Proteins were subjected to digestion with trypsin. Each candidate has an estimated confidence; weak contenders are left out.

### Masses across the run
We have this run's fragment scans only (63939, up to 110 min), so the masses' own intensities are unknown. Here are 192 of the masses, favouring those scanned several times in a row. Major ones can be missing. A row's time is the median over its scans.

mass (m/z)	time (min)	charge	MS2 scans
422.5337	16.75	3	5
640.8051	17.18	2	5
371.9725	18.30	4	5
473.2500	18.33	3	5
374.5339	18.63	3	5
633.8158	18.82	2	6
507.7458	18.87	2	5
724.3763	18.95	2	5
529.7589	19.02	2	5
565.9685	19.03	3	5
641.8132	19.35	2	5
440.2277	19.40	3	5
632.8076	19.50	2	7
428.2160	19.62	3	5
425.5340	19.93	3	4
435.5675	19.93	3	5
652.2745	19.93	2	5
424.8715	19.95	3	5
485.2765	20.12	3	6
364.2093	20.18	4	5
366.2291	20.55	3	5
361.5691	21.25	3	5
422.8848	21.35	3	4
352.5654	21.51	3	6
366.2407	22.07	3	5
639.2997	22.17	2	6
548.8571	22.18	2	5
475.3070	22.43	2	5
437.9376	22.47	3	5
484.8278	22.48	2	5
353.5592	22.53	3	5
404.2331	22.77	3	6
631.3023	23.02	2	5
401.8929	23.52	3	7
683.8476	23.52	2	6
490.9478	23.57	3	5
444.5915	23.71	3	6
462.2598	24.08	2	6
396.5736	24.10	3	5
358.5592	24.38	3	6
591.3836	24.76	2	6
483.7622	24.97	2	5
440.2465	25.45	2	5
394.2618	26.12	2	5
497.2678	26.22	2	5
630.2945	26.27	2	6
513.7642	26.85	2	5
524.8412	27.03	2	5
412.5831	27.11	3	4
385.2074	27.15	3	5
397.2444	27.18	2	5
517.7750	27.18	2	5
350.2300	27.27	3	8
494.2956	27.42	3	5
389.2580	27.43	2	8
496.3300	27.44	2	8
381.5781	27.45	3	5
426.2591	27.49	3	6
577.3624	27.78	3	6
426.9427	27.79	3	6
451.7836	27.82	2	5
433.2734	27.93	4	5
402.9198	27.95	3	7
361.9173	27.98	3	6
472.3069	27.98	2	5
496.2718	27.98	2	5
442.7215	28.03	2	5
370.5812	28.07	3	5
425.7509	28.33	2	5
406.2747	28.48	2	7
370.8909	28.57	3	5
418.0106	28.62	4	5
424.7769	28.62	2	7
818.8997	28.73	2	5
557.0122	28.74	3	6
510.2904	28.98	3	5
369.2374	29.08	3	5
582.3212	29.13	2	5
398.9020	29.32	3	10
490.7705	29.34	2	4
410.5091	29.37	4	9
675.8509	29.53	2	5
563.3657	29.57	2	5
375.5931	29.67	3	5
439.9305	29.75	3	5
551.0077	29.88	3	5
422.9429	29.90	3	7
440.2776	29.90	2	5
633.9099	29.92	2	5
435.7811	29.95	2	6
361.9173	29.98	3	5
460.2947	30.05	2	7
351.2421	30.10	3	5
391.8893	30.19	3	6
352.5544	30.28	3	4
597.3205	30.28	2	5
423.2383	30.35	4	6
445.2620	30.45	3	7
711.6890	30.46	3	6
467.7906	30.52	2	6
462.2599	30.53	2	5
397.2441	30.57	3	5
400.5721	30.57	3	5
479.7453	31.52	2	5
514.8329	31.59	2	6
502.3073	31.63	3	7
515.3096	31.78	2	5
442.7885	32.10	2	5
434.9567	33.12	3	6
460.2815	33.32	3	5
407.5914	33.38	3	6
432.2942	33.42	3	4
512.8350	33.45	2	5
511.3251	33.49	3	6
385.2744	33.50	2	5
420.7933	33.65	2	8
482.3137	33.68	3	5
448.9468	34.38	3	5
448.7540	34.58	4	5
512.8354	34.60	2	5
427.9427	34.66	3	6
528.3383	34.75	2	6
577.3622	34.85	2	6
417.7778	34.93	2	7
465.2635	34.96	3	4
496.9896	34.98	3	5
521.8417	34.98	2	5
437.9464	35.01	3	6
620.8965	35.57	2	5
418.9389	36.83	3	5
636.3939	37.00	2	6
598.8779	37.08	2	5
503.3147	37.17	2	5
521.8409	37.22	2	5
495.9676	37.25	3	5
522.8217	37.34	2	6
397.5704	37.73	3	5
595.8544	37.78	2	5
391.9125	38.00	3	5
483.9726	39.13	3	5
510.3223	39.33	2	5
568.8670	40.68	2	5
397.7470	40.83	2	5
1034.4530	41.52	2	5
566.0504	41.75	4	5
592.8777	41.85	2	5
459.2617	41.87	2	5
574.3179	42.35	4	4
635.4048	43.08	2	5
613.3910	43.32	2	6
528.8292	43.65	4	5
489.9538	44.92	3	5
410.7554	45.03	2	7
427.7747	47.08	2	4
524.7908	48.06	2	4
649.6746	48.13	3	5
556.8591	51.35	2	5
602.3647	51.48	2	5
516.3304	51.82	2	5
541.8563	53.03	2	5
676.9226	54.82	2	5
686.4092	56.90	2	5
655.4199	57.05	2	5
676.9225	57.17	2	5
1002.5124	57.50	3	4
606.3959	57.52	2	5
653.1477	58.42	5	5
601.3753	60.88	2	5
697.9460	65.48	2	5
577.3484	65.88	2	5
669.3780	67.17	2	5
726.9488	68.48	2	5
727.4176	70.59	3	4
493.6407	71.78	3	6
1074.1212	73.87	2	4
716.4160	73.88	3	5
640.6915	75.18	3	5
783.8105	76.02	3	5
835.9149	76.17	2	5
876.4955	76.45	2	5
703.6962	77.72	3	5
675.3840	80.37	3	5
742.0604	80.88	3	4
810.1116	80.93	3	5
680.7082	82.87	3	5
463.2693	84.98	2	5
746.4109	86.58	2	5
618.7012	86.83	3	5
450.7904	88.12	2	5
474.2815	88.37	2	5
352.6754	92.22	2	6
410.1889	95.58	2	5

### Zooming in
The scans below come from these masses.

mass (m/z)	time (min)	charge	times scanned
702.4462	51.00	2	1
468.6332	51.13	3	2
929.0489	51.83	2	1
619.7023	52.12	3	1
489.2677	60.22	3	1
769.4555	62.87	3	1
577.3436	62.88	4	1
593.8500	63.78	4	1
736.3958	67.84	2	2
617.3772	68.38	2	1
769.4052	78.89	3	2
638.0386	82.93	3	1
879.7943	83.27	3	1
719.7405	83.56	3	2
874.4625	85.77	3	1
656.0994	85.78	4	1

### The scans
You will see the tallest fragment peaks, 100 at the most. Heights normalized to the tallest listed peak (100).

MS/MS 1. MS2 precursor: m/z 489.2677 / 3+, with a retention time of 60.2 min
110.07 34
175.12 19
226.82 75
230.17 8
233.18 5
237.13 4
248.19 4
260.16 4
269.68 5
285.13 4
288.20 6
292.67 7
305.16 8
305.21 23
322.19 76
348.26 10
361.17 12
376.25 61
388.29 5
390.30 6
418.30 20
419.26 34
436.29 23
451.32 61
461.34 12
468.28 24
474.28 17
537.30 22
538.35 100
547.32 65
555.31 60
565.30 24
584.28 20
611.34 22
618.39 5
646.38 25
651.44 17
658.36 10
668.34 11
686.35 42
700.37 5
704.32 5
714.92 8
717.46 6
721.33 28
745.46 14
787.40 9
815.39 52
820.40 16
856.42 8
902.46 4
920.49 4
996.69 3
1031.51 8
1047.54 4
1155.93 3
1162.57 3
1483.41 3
Interpreted peaks: imm H at 110.07, y1 at 175.12, y2-NH3 at 305.16, tag ion at 305.21, y2 at 322.19, y5²⁺ at 361.17, b1 at 419.26, b2 at 547.32, y4 at 584.28, a3 at 618.39, b3 at 646.38, y5-NH3 at 704.32, a4 at 717.46, y5 at 721.33, b4 at 745.46, y6 at 820.40, y7-NH3 at 902.46, y8 at 1047.54
Leading candidate: (+304.21)-NQVVHFDFR (99%)

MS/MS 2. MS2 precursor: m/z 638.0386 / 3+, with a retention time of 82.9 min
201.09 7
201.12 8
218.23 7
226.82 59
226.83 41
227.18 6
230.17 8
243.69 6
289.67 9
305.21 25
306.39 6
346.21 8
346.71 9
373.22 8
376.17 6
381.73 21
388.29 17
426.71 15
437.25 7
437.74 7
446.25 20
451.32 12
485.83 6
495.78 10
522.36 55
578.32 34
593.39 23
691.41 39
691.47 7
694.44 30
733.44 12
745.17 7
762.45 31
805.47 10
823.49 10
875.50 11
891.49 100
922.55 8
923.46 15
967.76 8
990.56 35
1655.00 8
Interpreted peaks: AE internal at 201.09, tag ion at 305.21, y2 at 522.36, b2 at 578.32, y3 at 593.39, b3 at 691.41, y4 at 694.44, b4 at 762.45, y5-H2O at 805.47, y5 at 823.49, b5 at 891.49, y6 at 922.55, b6 at 990.56
Leading candidate: (+304.21)-W(+15.99)ALAEVVETAK(+304.21)A (75%); alternatively something unlisted (25%)

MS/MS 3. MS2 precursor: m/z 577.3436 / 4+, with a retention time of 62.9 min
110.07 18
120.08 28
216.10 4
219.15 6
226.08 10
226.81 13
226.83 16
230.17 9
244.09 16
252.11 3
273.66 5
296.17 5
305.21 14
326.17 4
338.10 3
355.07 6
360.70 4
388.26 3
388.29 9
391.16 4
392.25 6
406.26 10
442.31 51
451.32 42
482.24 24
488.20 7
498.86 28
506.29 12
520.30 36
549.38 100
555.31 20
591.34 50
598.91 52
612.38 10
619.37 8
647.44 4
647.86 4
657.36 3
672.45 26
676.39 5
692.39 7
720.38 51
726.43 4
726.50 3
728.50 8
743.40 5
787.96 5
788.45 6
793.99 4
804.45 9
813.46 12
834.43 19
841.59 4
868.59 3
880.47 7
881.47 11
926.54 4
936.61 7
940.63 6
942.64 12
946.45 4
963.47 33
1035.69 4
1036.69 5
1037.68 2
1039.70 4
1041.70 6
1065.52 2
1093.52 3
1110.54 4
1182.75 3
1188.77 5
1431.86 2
Interpreted peaks: imm F at 120.08, EN-CO internal at 216.10, EN-H2O internal at 226.08, EN internal at 244.09, tag ion at 305.21, NEF internal at 391.16, b1 at 406.26, y2²⁺ at 442.31, y1 at 451.32, y3²⁺ at 498.86, b2 at 520.30, y4²⁺ at 549.38, b3 at 591.34, y5²⁺ at 598.91, TIK(+304.21) internal at 647.44, y6²⁺ at 672.45, a4 at 692.39, b4 at 720.38, y8²⁺ at 793.99, b5 at 834.43, b6-NH3 at 946.45, b6 at 963.47, b7-NH3 at 1093.52, b7 at 1110.54
Leading candidate: (+304.21)-TNAENEFVTIK(+304.21)K(+304.21) (99%)
Probably co-isolated: (+304.21)-NSIGQLSNPVQIR [z=3] - b2 at 506.29, y5 at 612.38, b3 at 619.37, b4 at 676.39, y6 at 726.43, b5 at 804.45, y7 at 813.46, y8 at 926.54

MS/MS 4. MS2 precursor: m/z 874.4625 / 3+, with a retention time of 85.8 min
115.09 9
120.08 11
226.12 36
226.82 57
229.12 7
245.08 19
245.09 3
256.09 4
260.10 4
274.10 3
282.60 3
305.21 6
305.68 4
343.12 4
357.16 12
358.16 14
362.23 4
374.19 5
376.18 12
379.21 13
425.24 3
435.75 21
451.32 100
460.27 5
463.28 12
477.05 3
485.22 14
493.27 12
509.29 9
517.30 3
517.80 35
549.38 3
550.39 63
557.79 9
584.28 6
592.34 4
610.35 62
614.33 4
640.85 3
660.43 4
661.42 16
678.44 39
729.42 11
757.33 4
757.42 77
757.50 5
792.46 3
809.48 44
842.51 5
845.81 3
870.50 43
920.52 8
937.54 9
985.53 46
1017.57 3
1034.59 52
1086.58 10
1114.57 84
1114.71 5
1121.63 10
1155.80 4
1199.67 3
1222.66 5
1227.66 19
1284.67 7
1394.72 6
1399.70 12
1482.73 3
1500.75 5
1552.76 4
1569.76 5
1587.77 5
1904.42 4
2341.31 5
Interpreted peaks: imm F at 120.08, PQ internal at 226.12, LD internal at 229.12, DE internal at 245.08, GDT-H2O internal at 256.09, QM internal at 260.10, GDT internal at 274.10, tag ion at 305.21, PQM internal at 357.16, LDE internal at 358.16, b1 at 362.23, FLD internal at 376.18, y1 at 451.32, b2 at 463.28, PQMQ internal at 485.22, y6-NH3²⁺ at 509.29, y6²⁺ at 517.80, y2 at 550.39, PQMQV internal at 584.28, b3-H2O at 592.34, b3 at 610.35, y3-H2O at 660.43, y3-NH3 at 661.42, y3 at 678.44, a4 at 729.42, b4 at 757.42, y4-NH3 at 792.46, y4 at 809.48, a5 at 842.51, b5 at 870.50, y5-NH3 at 920.52, y5 at 937.54, b6 at 985.53, y6-NH3 at 1017.57, y6 at 1034.59, a7 at 1086.58, b7 at 1114.57, y7 at 1121.63, y8 at 1222.66, b8 at 1227.66, b9 at 1284.67, y10 at 1394.72, b10 at 1399.70, b11-H2O at 1482.73, b11 at 1500.75, b12-H2O at 1569.76, b12 at 1587.77
Leading candidate: (+304.21)-GTFFLDEIGDTSPQMQVK(+304.21) (99%)

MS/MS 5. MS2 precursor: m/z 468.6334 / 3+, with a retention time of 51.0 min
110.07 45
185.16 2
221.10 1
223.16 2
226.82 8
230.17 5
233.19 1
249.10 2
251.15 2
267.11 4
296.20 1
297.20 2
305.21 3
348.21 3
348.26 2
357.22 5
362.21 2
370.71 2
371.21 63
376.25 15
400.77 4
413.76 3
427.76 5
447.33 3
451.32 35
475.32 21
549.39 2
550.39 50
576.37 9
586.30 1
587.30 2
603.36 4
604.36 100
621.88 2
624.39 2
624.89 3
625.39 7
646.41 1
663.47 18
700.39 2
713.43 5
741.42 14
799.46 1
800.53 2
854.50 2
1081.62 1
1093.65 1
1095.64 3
Interpreted peaks: imm H at 110.07, HL-CO internal at 223.16, EH-H2O internal at 249.10, HL internal at 251.15, EH internal at 267.11, tag ion at 305.21, a1 at 348.26, b4-H2O²⁺ at 362.21, b4²⁺ at 371.21, b1 at 376.25, y4²⁺ at 400.77, b5²⁺ at 427.76, a2 at 447.33, y1 at 451.32, b2 at 475.32, y2 at 550.39, a3 at 576.37, b3 at 604.36, y3 at 663.47, a4 at 713.43, b4 at 741.42, y4 at 800.53, b5 at 854.50
Leading candidate: (+304.21)-AVEHLVK(+304.21) (99%)

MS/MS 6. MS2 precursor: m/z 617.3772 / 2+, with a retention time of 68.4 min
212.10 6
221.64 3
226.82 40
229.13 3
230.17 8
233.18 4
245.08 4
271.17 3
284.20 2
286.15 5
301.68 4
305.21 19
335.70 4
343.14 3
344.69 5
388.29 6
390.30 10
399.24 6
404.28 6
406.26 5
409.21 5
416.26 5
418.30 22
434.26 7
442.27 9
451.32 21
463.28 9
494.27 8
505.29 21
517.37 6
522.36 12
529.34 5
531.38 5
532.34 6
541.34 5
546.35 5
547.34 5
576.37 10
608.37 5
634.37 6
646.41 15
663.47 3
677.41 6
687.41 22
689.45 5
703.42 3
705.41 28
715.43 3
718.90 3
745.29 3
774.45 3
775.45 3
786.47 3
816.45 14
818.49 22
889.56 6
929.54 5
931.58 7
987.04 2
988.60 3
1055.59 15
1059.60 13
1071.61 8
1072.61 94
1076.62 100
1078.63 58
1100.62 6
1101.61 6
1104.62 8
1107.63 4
Interpreted peaks: y2-NH3 at 229.13, ILG internal at 284.20, y3-NH3 at 286.15, tag ion at 305.21, a1 at 390.30, y4-NH3 at 399.24, y4 at 416.26, b1 at 418.30, y5 at 529.34, b2 at 547.34, p-H2O²⁺ at 608.37, b3 at 634.37, a4 at 677.41, y7 at 687.41, b4 at 705.41, y8 at 816.45, b5 at 818.49, b6 at 931.58, b7 at 988.60
Leading candidate: (+304.21)-IESAILGAR (99%)

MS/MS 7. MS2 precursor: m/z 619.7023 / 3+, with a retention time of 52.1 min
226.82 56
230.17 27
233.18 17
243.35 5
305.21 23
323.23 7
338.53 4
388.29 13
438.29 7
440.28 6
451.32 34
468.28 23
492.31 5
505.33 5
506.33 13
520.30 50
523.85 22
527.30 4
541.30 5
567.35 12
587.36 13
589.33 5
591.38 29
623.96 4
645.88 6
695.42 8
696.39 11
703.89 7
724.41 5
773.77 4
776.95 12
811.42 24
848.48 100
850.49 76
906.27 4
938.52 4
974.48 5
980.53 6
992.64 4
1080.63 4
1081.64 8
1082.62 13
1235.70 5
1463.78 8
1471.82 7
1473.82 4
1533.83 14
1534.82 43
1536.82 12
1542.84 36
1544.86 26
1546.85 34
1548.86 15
Interpreted peaks: tag ion at 305.21, a1 at 440.28, y1 at 451.32, b1 at 468.28, y3²⁺ at 523.85, b2 at 567.35, y5²⁺ at 645.88, y6²⁺ at 695.42, b3 at 696.39, b6²⁺ at 703.89, b4 at 811.42, b5 at 974.48
Leading candidate: (+304.21)-YVEDYK(+304.21)K(+304.21) (99%)

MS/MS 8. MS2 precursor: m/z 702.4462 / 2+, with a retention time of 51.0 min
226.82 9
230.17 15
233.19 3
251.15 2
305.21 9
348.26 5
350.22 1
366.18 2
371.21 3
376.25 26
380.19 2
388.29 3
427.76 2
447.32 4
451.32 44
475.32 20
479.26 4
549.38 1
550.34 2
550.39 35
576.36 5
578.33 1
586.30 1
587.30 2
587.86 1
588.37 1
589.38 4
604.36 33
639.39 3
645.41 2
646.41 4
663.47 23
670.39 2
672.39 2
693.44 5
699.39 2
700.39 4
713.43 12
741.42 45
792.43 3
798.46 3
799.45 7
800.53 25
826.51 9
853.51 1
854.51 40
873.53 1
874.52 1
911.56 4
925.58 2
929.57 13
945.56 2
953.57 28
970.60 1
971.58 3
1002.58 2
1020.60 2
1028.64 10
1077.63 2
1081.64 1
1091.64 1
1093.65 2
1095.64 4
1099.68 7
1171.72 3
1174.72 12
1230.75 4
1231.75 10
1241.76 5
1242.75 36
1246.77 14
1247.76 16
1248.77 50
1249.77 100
Same neutral mass as scan 5, at another charge and at about the same time. Shared peaks include that scan's b4, b4²⁺, b5, b5²⁺, y1, y2, y3 and y4.
Interpreted peaks: HL internal at 251.15, tag ion at 305.21, a1 at 348.26, HLV internal at 350.22, VEH internal at 366.18, b4²⁺ at 371.21, b1 at 376.25, EHL internal at 380.19, b5²⁺ at 427.76, a2 at 447.32, y1 at 451.32, b2 at 475.32, VEHL internal at 479.26, y2 at 550.39, a3 at 576.36, b3 at 604.36, y3 at 663.47, p-H2O²⁺ at 693.44, a4 at 713.43, b4 at 741.42, y4 at 800.53, a5 at 826.51, b5 at 854.51, y5-H2O at 911.56, a6 at 925.58, y5 at 929.57, b6 at 953.57, y6 at 1028.64
Leading candidate: (+304.21)-AVEHLVK(+304.21) (99%)

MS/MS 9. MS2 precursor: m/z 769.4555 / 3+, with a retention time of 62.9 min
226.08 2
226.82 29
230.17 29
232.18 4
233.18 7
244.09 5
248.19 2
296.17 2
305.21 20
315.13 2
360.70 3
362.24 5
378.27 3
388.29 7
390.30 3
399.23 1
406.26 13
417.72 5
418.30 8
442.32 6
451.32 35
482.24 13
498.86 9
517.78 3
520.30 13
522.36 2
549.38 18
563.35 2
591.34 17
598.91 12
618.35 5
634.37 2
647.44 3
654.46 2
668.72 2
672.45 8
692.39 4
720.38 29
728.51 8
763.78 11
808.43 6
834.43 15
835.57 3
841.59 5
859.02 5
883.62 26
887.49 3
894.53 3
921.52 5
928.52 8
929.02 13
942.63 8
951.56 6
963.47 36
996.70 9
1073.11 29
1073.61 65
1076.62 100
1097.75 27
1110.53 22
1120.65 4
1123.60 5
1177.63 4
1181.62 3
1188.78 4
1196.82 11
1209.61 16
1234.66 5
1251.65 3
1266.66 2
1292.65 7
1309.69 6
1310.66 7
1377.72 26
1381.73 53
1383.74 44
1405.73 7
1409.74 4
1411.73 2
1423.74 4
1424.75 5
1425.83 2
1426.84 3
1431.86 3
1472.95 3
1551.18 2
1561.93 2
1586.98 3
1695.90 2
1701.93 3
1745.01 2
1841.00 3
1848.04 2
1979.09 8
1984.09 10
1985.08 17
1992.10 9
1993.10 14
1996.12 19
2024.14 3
Same neutral mass as scan 3, at another charge and at about the same time. The peaks in common include scan 3's b6, b7, y1, y2²⁺, y3²⁺, y4²⁺, y5²⁺ and y6²⁺.
Interpreted peaks: tag ion at 305.21, NAE internal at 315.13, a1 at 378.27, b1 at 406.26, y2²⁺ at 442.32, y1 at 451.32, y3²⁺ at 498.86, b2 at 520.30, y4²⁺ at 549.38, a3 at 563.35, b3 at 591.34, y5²⁺ at 598.91, TIK(+304.21) internal at 647.44, y6²⁺ at 672.45, a4 at 692.39, b4 at 720.38, p-NH3³⁺ at 763.78, b5 at 834.43, y2 at 883.62, b11²⁺ at 928.52, b11²⁺ M+1 at 929.02, b6 at 963.47, y3 at 996.70, y4 at 1097.75, b7 at 1110.53, y5 at 1196.82, b8 at 1209.61, b9-H2O at 1292.65, b9 at 1310.66, b10-H2O at 1405.73, b10 at 1423.74, b10 M+1 at 1424.75, y8 at 1586.98
Leading candidate: (+304.21)-TNAENEFVTIK(+304.21)K(+304.21) (99%)
Probably co-isolated: (+304.21)-GQQLSSFAQLR [z=2] - b3 at 618.35, y5 at 634.37, y7 at 808.43, y8 at 921.52, b8 at 1123.60, y10 at 1177.63, b9 at 1251.65

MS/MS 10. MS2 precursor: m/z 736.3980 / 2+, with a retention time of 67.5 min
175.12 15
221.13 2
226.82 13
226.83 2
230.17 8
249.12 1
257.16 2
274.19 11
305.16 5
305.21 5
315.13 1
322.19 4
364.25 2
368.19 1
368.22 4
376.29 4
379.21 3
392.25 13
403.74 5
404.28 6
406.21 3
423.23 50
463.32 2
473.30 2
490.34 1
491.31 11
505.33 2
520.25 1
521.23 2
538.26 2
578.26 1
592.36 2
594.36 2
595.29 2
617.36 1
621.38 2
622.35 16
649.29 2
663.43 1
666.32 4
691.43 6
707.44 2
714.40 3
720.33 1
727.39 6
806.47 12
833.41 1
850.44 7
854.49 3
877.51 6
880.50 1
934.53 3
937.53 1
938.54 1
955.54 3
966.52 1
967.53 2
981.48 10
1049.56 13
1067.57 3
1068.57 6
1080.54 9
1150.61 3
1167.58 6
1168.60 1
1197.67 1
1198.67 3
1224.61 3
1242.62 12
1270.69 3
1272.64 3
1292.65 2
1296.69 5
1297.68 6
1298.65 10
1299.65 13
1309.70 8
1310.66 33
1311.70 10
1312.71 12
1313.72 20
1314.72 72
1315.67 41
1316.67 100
Interpreted peaks: y1 at 175.12, y2-NH3 at 305.16, tag ion at 305.21, AAGD internal at 315.13, y2 at 322.19, a1 at 364.25, b1 at 392.25, y3-NH3 at 406.21, y3 at 423.23, a2 at 463.32, b2-H2O at 473.30, b2 at 491.31, y4-H2O at 520.25, y4-NH3 at 521.23, y4 at 538.26, y5-NH3 at 578.26, a3 at 594.36, y5 at 595.29, b3 at 622.35, y6-NH3 at 649.29, y6 at 666.32, y7-NH3 at 720.33, p-H2O²⁺ at 727.39, b5 at 806.47, y8-NH3 at 833.41, y8 at 850.44, b6 at 877.51, b7 at 934.53, y9 at 981.48, b8 at 1049.56, y10 at 1080.54, b9 at 1150.61, b10 at 1297.68
Leading candidate: (+304.21)-SVMLAAGDTFR (99%)
Probably co-isolated: (+304.21)-VTSVYTLEVR [z=2] - y2 at 274.19, b2 at 505.33, b3 at 592.36, y5 at 617.36, b4 at 691.43, b5 at 854.49, b6 at 955.54, y8 at 966.52, y9 at 1067.57, b8 at 1197.67

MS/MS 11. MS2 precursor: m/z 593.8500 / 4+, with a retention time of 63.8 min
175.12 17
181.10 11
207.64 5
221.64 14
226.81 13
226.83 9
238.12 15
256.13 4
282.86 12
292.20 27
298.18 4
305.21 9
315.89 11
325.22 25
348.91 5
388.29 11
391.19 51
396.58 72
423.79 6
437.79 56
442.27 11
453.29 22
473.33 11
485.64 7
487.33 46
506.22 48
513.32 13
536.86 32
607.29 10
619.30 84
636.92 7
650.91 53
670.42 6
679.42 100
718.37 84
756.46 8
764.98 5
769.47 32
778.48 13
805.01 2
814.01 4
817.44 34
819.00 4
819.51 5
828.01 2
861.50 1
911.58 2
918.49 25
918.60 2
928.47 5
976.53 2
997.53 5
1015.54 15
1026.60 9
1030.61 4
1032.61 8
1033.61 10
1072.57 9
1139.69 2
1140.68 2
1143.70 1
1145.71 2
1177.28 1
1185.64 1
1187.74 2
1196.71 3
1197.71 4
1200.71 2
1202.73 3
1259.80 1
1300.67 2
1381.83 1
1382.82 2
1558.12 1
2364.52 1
Interpreted peaks: y1 at 175.12, b1²⁺ at 221.64, GPT-H2O internal at 238.12, GPT internal at 256.13, b2³⁺ at 292.20, PTV internal at 298.18, tag ion at 305.21, b3³⁺ at 325.22, y3 at 391.19, b5³⁺ at 396.58, b2²⁺ at 437.79, b1 at 442.27, b7³⁺ at 453.29, b8³⁺ at 485.64, b3²⁺ at 487.33, y4 at 506.22, b4²⁺ at 536.86, y5 at 619.30, b6²⁺ at 650.91, b7-H2O²⁺ at 670.42, b7²⁺ at 679.42, y6 at 718.37, b9-H2O²⁺ at 769.47, b9²⁺ at 778.48, y7 at 817.44, b10-H2O²⁺ at 819.00, b10-H2O²⁺ M+1 at 819.51, b10²⁺ at 828.01, y8 at 918.49, y9-H2O at 997.53, y9 at 1015.54, b14-NH3²⁺ at 1026.60, y10 at 1072.57, y11 at 1185.64, b5 at 1187.74, y12 at 1300.67
Leading candidate: (+304.21)-HK(+304.21)VVDLGPTVVLDSER (99%)

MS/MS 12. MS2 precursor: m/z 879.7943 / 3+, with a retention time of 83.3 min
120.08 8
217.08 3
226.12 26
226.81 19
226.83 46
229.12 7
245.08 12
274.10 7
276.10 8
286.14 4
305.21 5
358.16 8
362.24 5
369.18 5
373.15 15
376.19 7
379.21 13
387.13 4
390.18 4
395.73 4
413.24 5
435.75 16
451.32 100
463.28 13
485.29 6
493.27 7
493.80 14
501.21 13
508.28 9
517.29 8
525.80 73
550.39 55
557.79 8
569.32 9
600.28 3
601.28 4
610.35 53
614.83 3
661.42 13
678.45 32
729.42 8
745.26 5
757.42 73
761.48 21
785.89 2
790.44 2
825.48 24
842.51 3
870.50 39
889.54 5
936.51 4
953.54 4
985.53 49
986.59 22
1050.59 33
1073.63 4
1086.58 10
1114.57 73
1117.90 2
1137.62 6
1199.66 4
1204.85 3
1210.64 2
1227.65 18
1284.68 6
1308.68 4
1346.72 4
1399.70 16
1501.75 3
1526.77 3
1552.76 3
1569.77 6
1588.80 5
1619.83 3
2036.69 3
Compared with scan 4, this peptide measures about 16.00 Da heavier. Shared peaks include scan 4's b6, b7, b8, b9, b10, y1, y2 and y3. Shifted by that mass, divided by the ion's charge: that scan's y4 to 825.48, y5 to 953.54, y6 to 1050.59, y6²⁺ to 525.80, y7 to 1137.62.
Interpreted peaks: imm F at 120.08, DT internal at 217.08, PQ internal at 226.12, LD internal at 229.12, DE internal at 245.08, GDT internal at 274.10, QM(+15.99) internal at 276.10, IGD internal at 286.14, tag ion at 305.21, LDE internal at 358.16, b1 at 362.24, PQM(+15.99) internal at 373.15, FLD internal at 376.19, y4²⁺ at 413.24, y1 at 451.32, b2 at 463.28, y6-CH4SO²⁺ at 493.80, PQM(+15.99)Q internal at 501.21, y6-NH3²⁺ at 517.29, y6²⁺ at 525.80, y2 at 550.39, y7²⁺ at 569.32, PQM(+15.99)QV internal at 600.28, b3 at 610.35, y3-NH3 at 661.42, y3 at 678.45, a4 at 729.42, b4 at 757.42, y4-CH4SO at 761.48, y4 at 825.48, a5 at 842.51, b5 at 870.50, y5-CH4SO at 889.54, y5-NH3 at 936.51, y5 at 953.54, b6 at 985.53, y6-CH4SO at 986.59, y6 at 1050.59, y7-CH4SO at 1073.63, a7 at 1086.58, b7 at 1114.57, y7 at 1137.62, a8 at 1199.66, b8 at 1227.65, b9 at 1284.68, y10-CH4SO at 1346.72, b10 at 1399.70, b12-H2O at 1569.77
Leading candidate: (+304.21)-GTFFLDEIGDTSPQM(+15.99)QVK(+304.21) (99%)

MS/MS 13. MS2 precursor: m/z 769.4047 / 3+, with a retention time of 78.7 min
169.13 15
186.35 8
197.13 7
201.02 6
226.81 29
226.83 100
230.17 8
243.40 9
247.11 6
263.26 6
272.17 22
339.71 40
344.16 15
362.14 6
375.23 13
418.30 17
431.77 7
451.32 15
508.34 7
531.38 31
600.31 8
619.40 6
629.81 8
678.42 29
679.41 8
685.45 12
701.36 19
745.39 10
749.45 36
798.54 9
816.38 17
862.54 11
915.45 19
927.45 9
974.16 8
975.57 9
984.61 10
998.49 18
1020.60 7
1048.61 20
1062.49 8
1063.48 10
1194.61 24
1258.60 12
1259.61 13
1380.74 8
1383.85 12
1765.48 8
Interpreted peaks: y2 at 272.17, PVM(+15.99) internal at 344.16, M(+15.99)VD internal at 362.14, b1 at 418.30, b2 at 531.38, y5 at 600.31, y11²⁺ at 629.81, b3 at 678.42, b4-CH4SO at 685.45, y6 at 701.36, b4 at 749.45, b5-CH4SO at 798.54, y7 at 816.38, b5 at 862.54, y8 at 915.45, b7-CH4SO at 984.61, y9-CH4SO at 998.49, b7 at 1048.61, y9 at 1062.49, y9 M+1 at 1063.48, y11-CH4SO at 1194.61, y11 at 1258.60, y11 M+1 at 1259.61
Leading candidate: (+304.21)-LLM(+15.99)AIGEPVM(+15.99)VDTAQEPR (99%)

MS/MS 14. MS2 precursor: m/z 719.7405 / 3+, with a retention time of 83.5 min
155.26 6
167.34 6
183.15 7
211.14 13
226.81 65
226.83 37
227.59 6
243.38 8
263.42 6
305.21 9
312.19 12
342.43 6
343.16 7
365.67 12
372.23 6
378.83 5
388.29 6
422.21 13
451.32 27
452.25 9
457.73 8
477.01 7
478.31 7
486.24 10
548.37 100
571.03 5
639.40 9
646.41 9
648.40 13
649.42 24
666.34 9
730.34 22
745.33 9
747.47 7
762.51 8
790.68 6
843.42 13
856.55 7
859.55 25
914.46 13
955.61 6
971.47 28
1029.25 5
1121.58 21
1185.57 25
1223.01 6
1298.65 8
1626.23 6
Interpreted peaks: LP-CO internal at 183.15, LP internal at 211.14, tag ion at 305.21, PLT internal at 312.19, AGVD internal at 343.16, y1 at 451.32, b1 at 452.25, y6-NH3²⁺ at 478.31, y2 at 548.37, y3 at 649.42, b3-CH4SO at 666.34, b3 at 730.34, y4 at 762.51, b4 at 843.42, y5 at 859.55, b5 at 914.46, y6-NH3 at 955.61, b6 at 971.47, b8-CH4SO at 1121.58, b8 at 1185.57, b9 at 1298.65
Leading candidate: (+304.21)-M(+15.99)YDLAGVDLPLTPK(+304.21) (99%)

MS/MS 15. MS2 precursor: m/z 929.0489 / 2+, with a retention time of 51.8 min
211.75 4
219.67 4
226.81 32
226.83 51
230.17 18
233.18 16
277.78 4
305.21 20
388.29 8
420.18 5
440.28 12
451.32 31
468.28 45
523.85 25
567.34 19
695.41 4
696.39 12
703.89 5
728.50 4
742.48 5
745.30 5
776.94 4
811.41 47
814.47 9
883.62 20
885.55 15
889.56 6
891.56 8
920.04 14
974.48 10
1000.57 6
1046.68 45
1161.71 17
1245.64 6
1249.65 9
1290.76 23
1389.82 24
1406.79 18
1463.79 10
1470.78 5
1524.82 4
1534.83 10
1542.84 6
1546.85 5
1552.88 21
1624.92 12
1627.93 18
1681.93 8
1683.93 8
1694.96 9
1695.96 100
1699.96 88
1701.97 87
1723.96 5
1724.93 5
The same neutral mass as scan 7, in a different charge state and at about the same time. Recurring here: that scan's b1, b2, b3, b4, b5, b6²⁺, y1 and y6²⁺.
Interpreted peaks: tag ion at 305.21, a1 at 440.28, y1 at 451.32, b1 at 468.28, b2 at 567.34, y6²⁺ at 695.41, b3 at 696.39, b6²⁺ at 703.89, b4 at 811.41, y2 at 883.62, p-H2O²⁺ at 920.04, b5 at 974.48, y3 at 1046.68, y4 at 1161.71, y5 at 1290.76, y6 at 1389.82, b6 at 1406.79
Leading candidate: (+304.21)-YVEDYK(+304.21)K(+304.21) (99%)

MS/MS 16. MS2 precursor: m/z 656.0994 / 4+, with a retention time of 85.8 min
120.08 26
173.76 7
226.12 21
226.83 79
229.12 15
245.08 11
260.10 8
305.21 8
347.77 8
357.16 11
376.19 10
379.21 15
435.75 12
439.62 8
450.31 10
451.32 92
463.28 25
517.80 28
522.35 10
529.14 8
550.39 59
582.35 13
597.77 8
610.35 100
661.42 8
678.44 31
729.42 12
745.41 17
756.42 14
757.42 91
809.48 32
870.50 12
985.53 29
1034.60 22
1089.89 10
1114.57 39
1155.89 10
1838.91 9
The same neutral mass as scan 4, in a different charge state and at about the same time. The peaks in common include scan 4's b6, b7, y1, y2, y3, y4, y6 and y6²⁺.
Interpreted peaks: imm F at 120.08, PQ internal at 226.12, LD internal at 229.12, DE internal at 245.08, QM internal at 260.10, tag ion at 305.21, PQM internal at 357.16, FLD internal at 376.19, y1 at 451.32, b2 at 463.28, y6²⁺ at 517.80, y2 at 550.39, a3 at 582.35, b3 at 610.35, y3-NH3 at 661.42, y3 at 678.44, b4 at 757.42, y4 at 809.48, b5 at 870.50, b6 at 985.53, y6 at 1034.60, b7 at 1114.57
Leading candidate: (+304.21)-GTFFLDEIGDTSPQMQVK(+304.21) (99%)

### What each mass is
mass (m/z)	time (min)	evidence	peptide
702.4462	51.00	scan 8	(+304.21)-AVEHLVK(+304.21)
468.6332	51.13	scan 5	(+304.21)-AVEHLVK(+304.21)
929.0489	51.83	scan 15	(+304.21)-YVEDYK(+304.21)K(+304.21)
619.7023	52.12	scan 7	(+304.21)-YVEDYK(+304.21)K(+304.21)
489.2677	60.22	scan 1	(+304.21)-NQVVHFDFR
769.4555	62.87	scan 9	(+304.21)-TNAENEFVTIK(+304.21)K(+304.21)
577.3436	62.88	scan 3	(+304.21)-TNAENEFVTIK(+304.21)K(+304.21)
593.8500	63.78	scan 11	(+304.21)-HK(+304.21)VVDLGPTVVLDSER
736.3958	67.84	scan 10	(+304.21)-SVMLAAGDTFR
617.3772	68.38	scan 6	(+304.21)-IESAILGAR
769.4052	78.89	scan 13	(+304.21)-LLM(+15.99)AIGEPVM(+15.99)VDTAQEPR
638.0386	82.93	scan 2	(+304.21)-W(+15.99)ALAEVVETAK(+304.21)A (uncertain)
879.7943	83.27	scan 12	(+304.21)-GTFFLDEIGDTSPQM(+15.99)QVK(+304.21)
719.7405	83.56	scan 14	(+304.21)-M(+15.99)YDLAGVDLPLTPK(+304.21)
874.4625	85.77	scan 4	(+304.21)-GTFFLDEIGDTSPQMQVK(+304.21)
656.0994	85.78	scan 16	(+304.21)-GTFFLDEIGDTSPQMQVK(+304.21)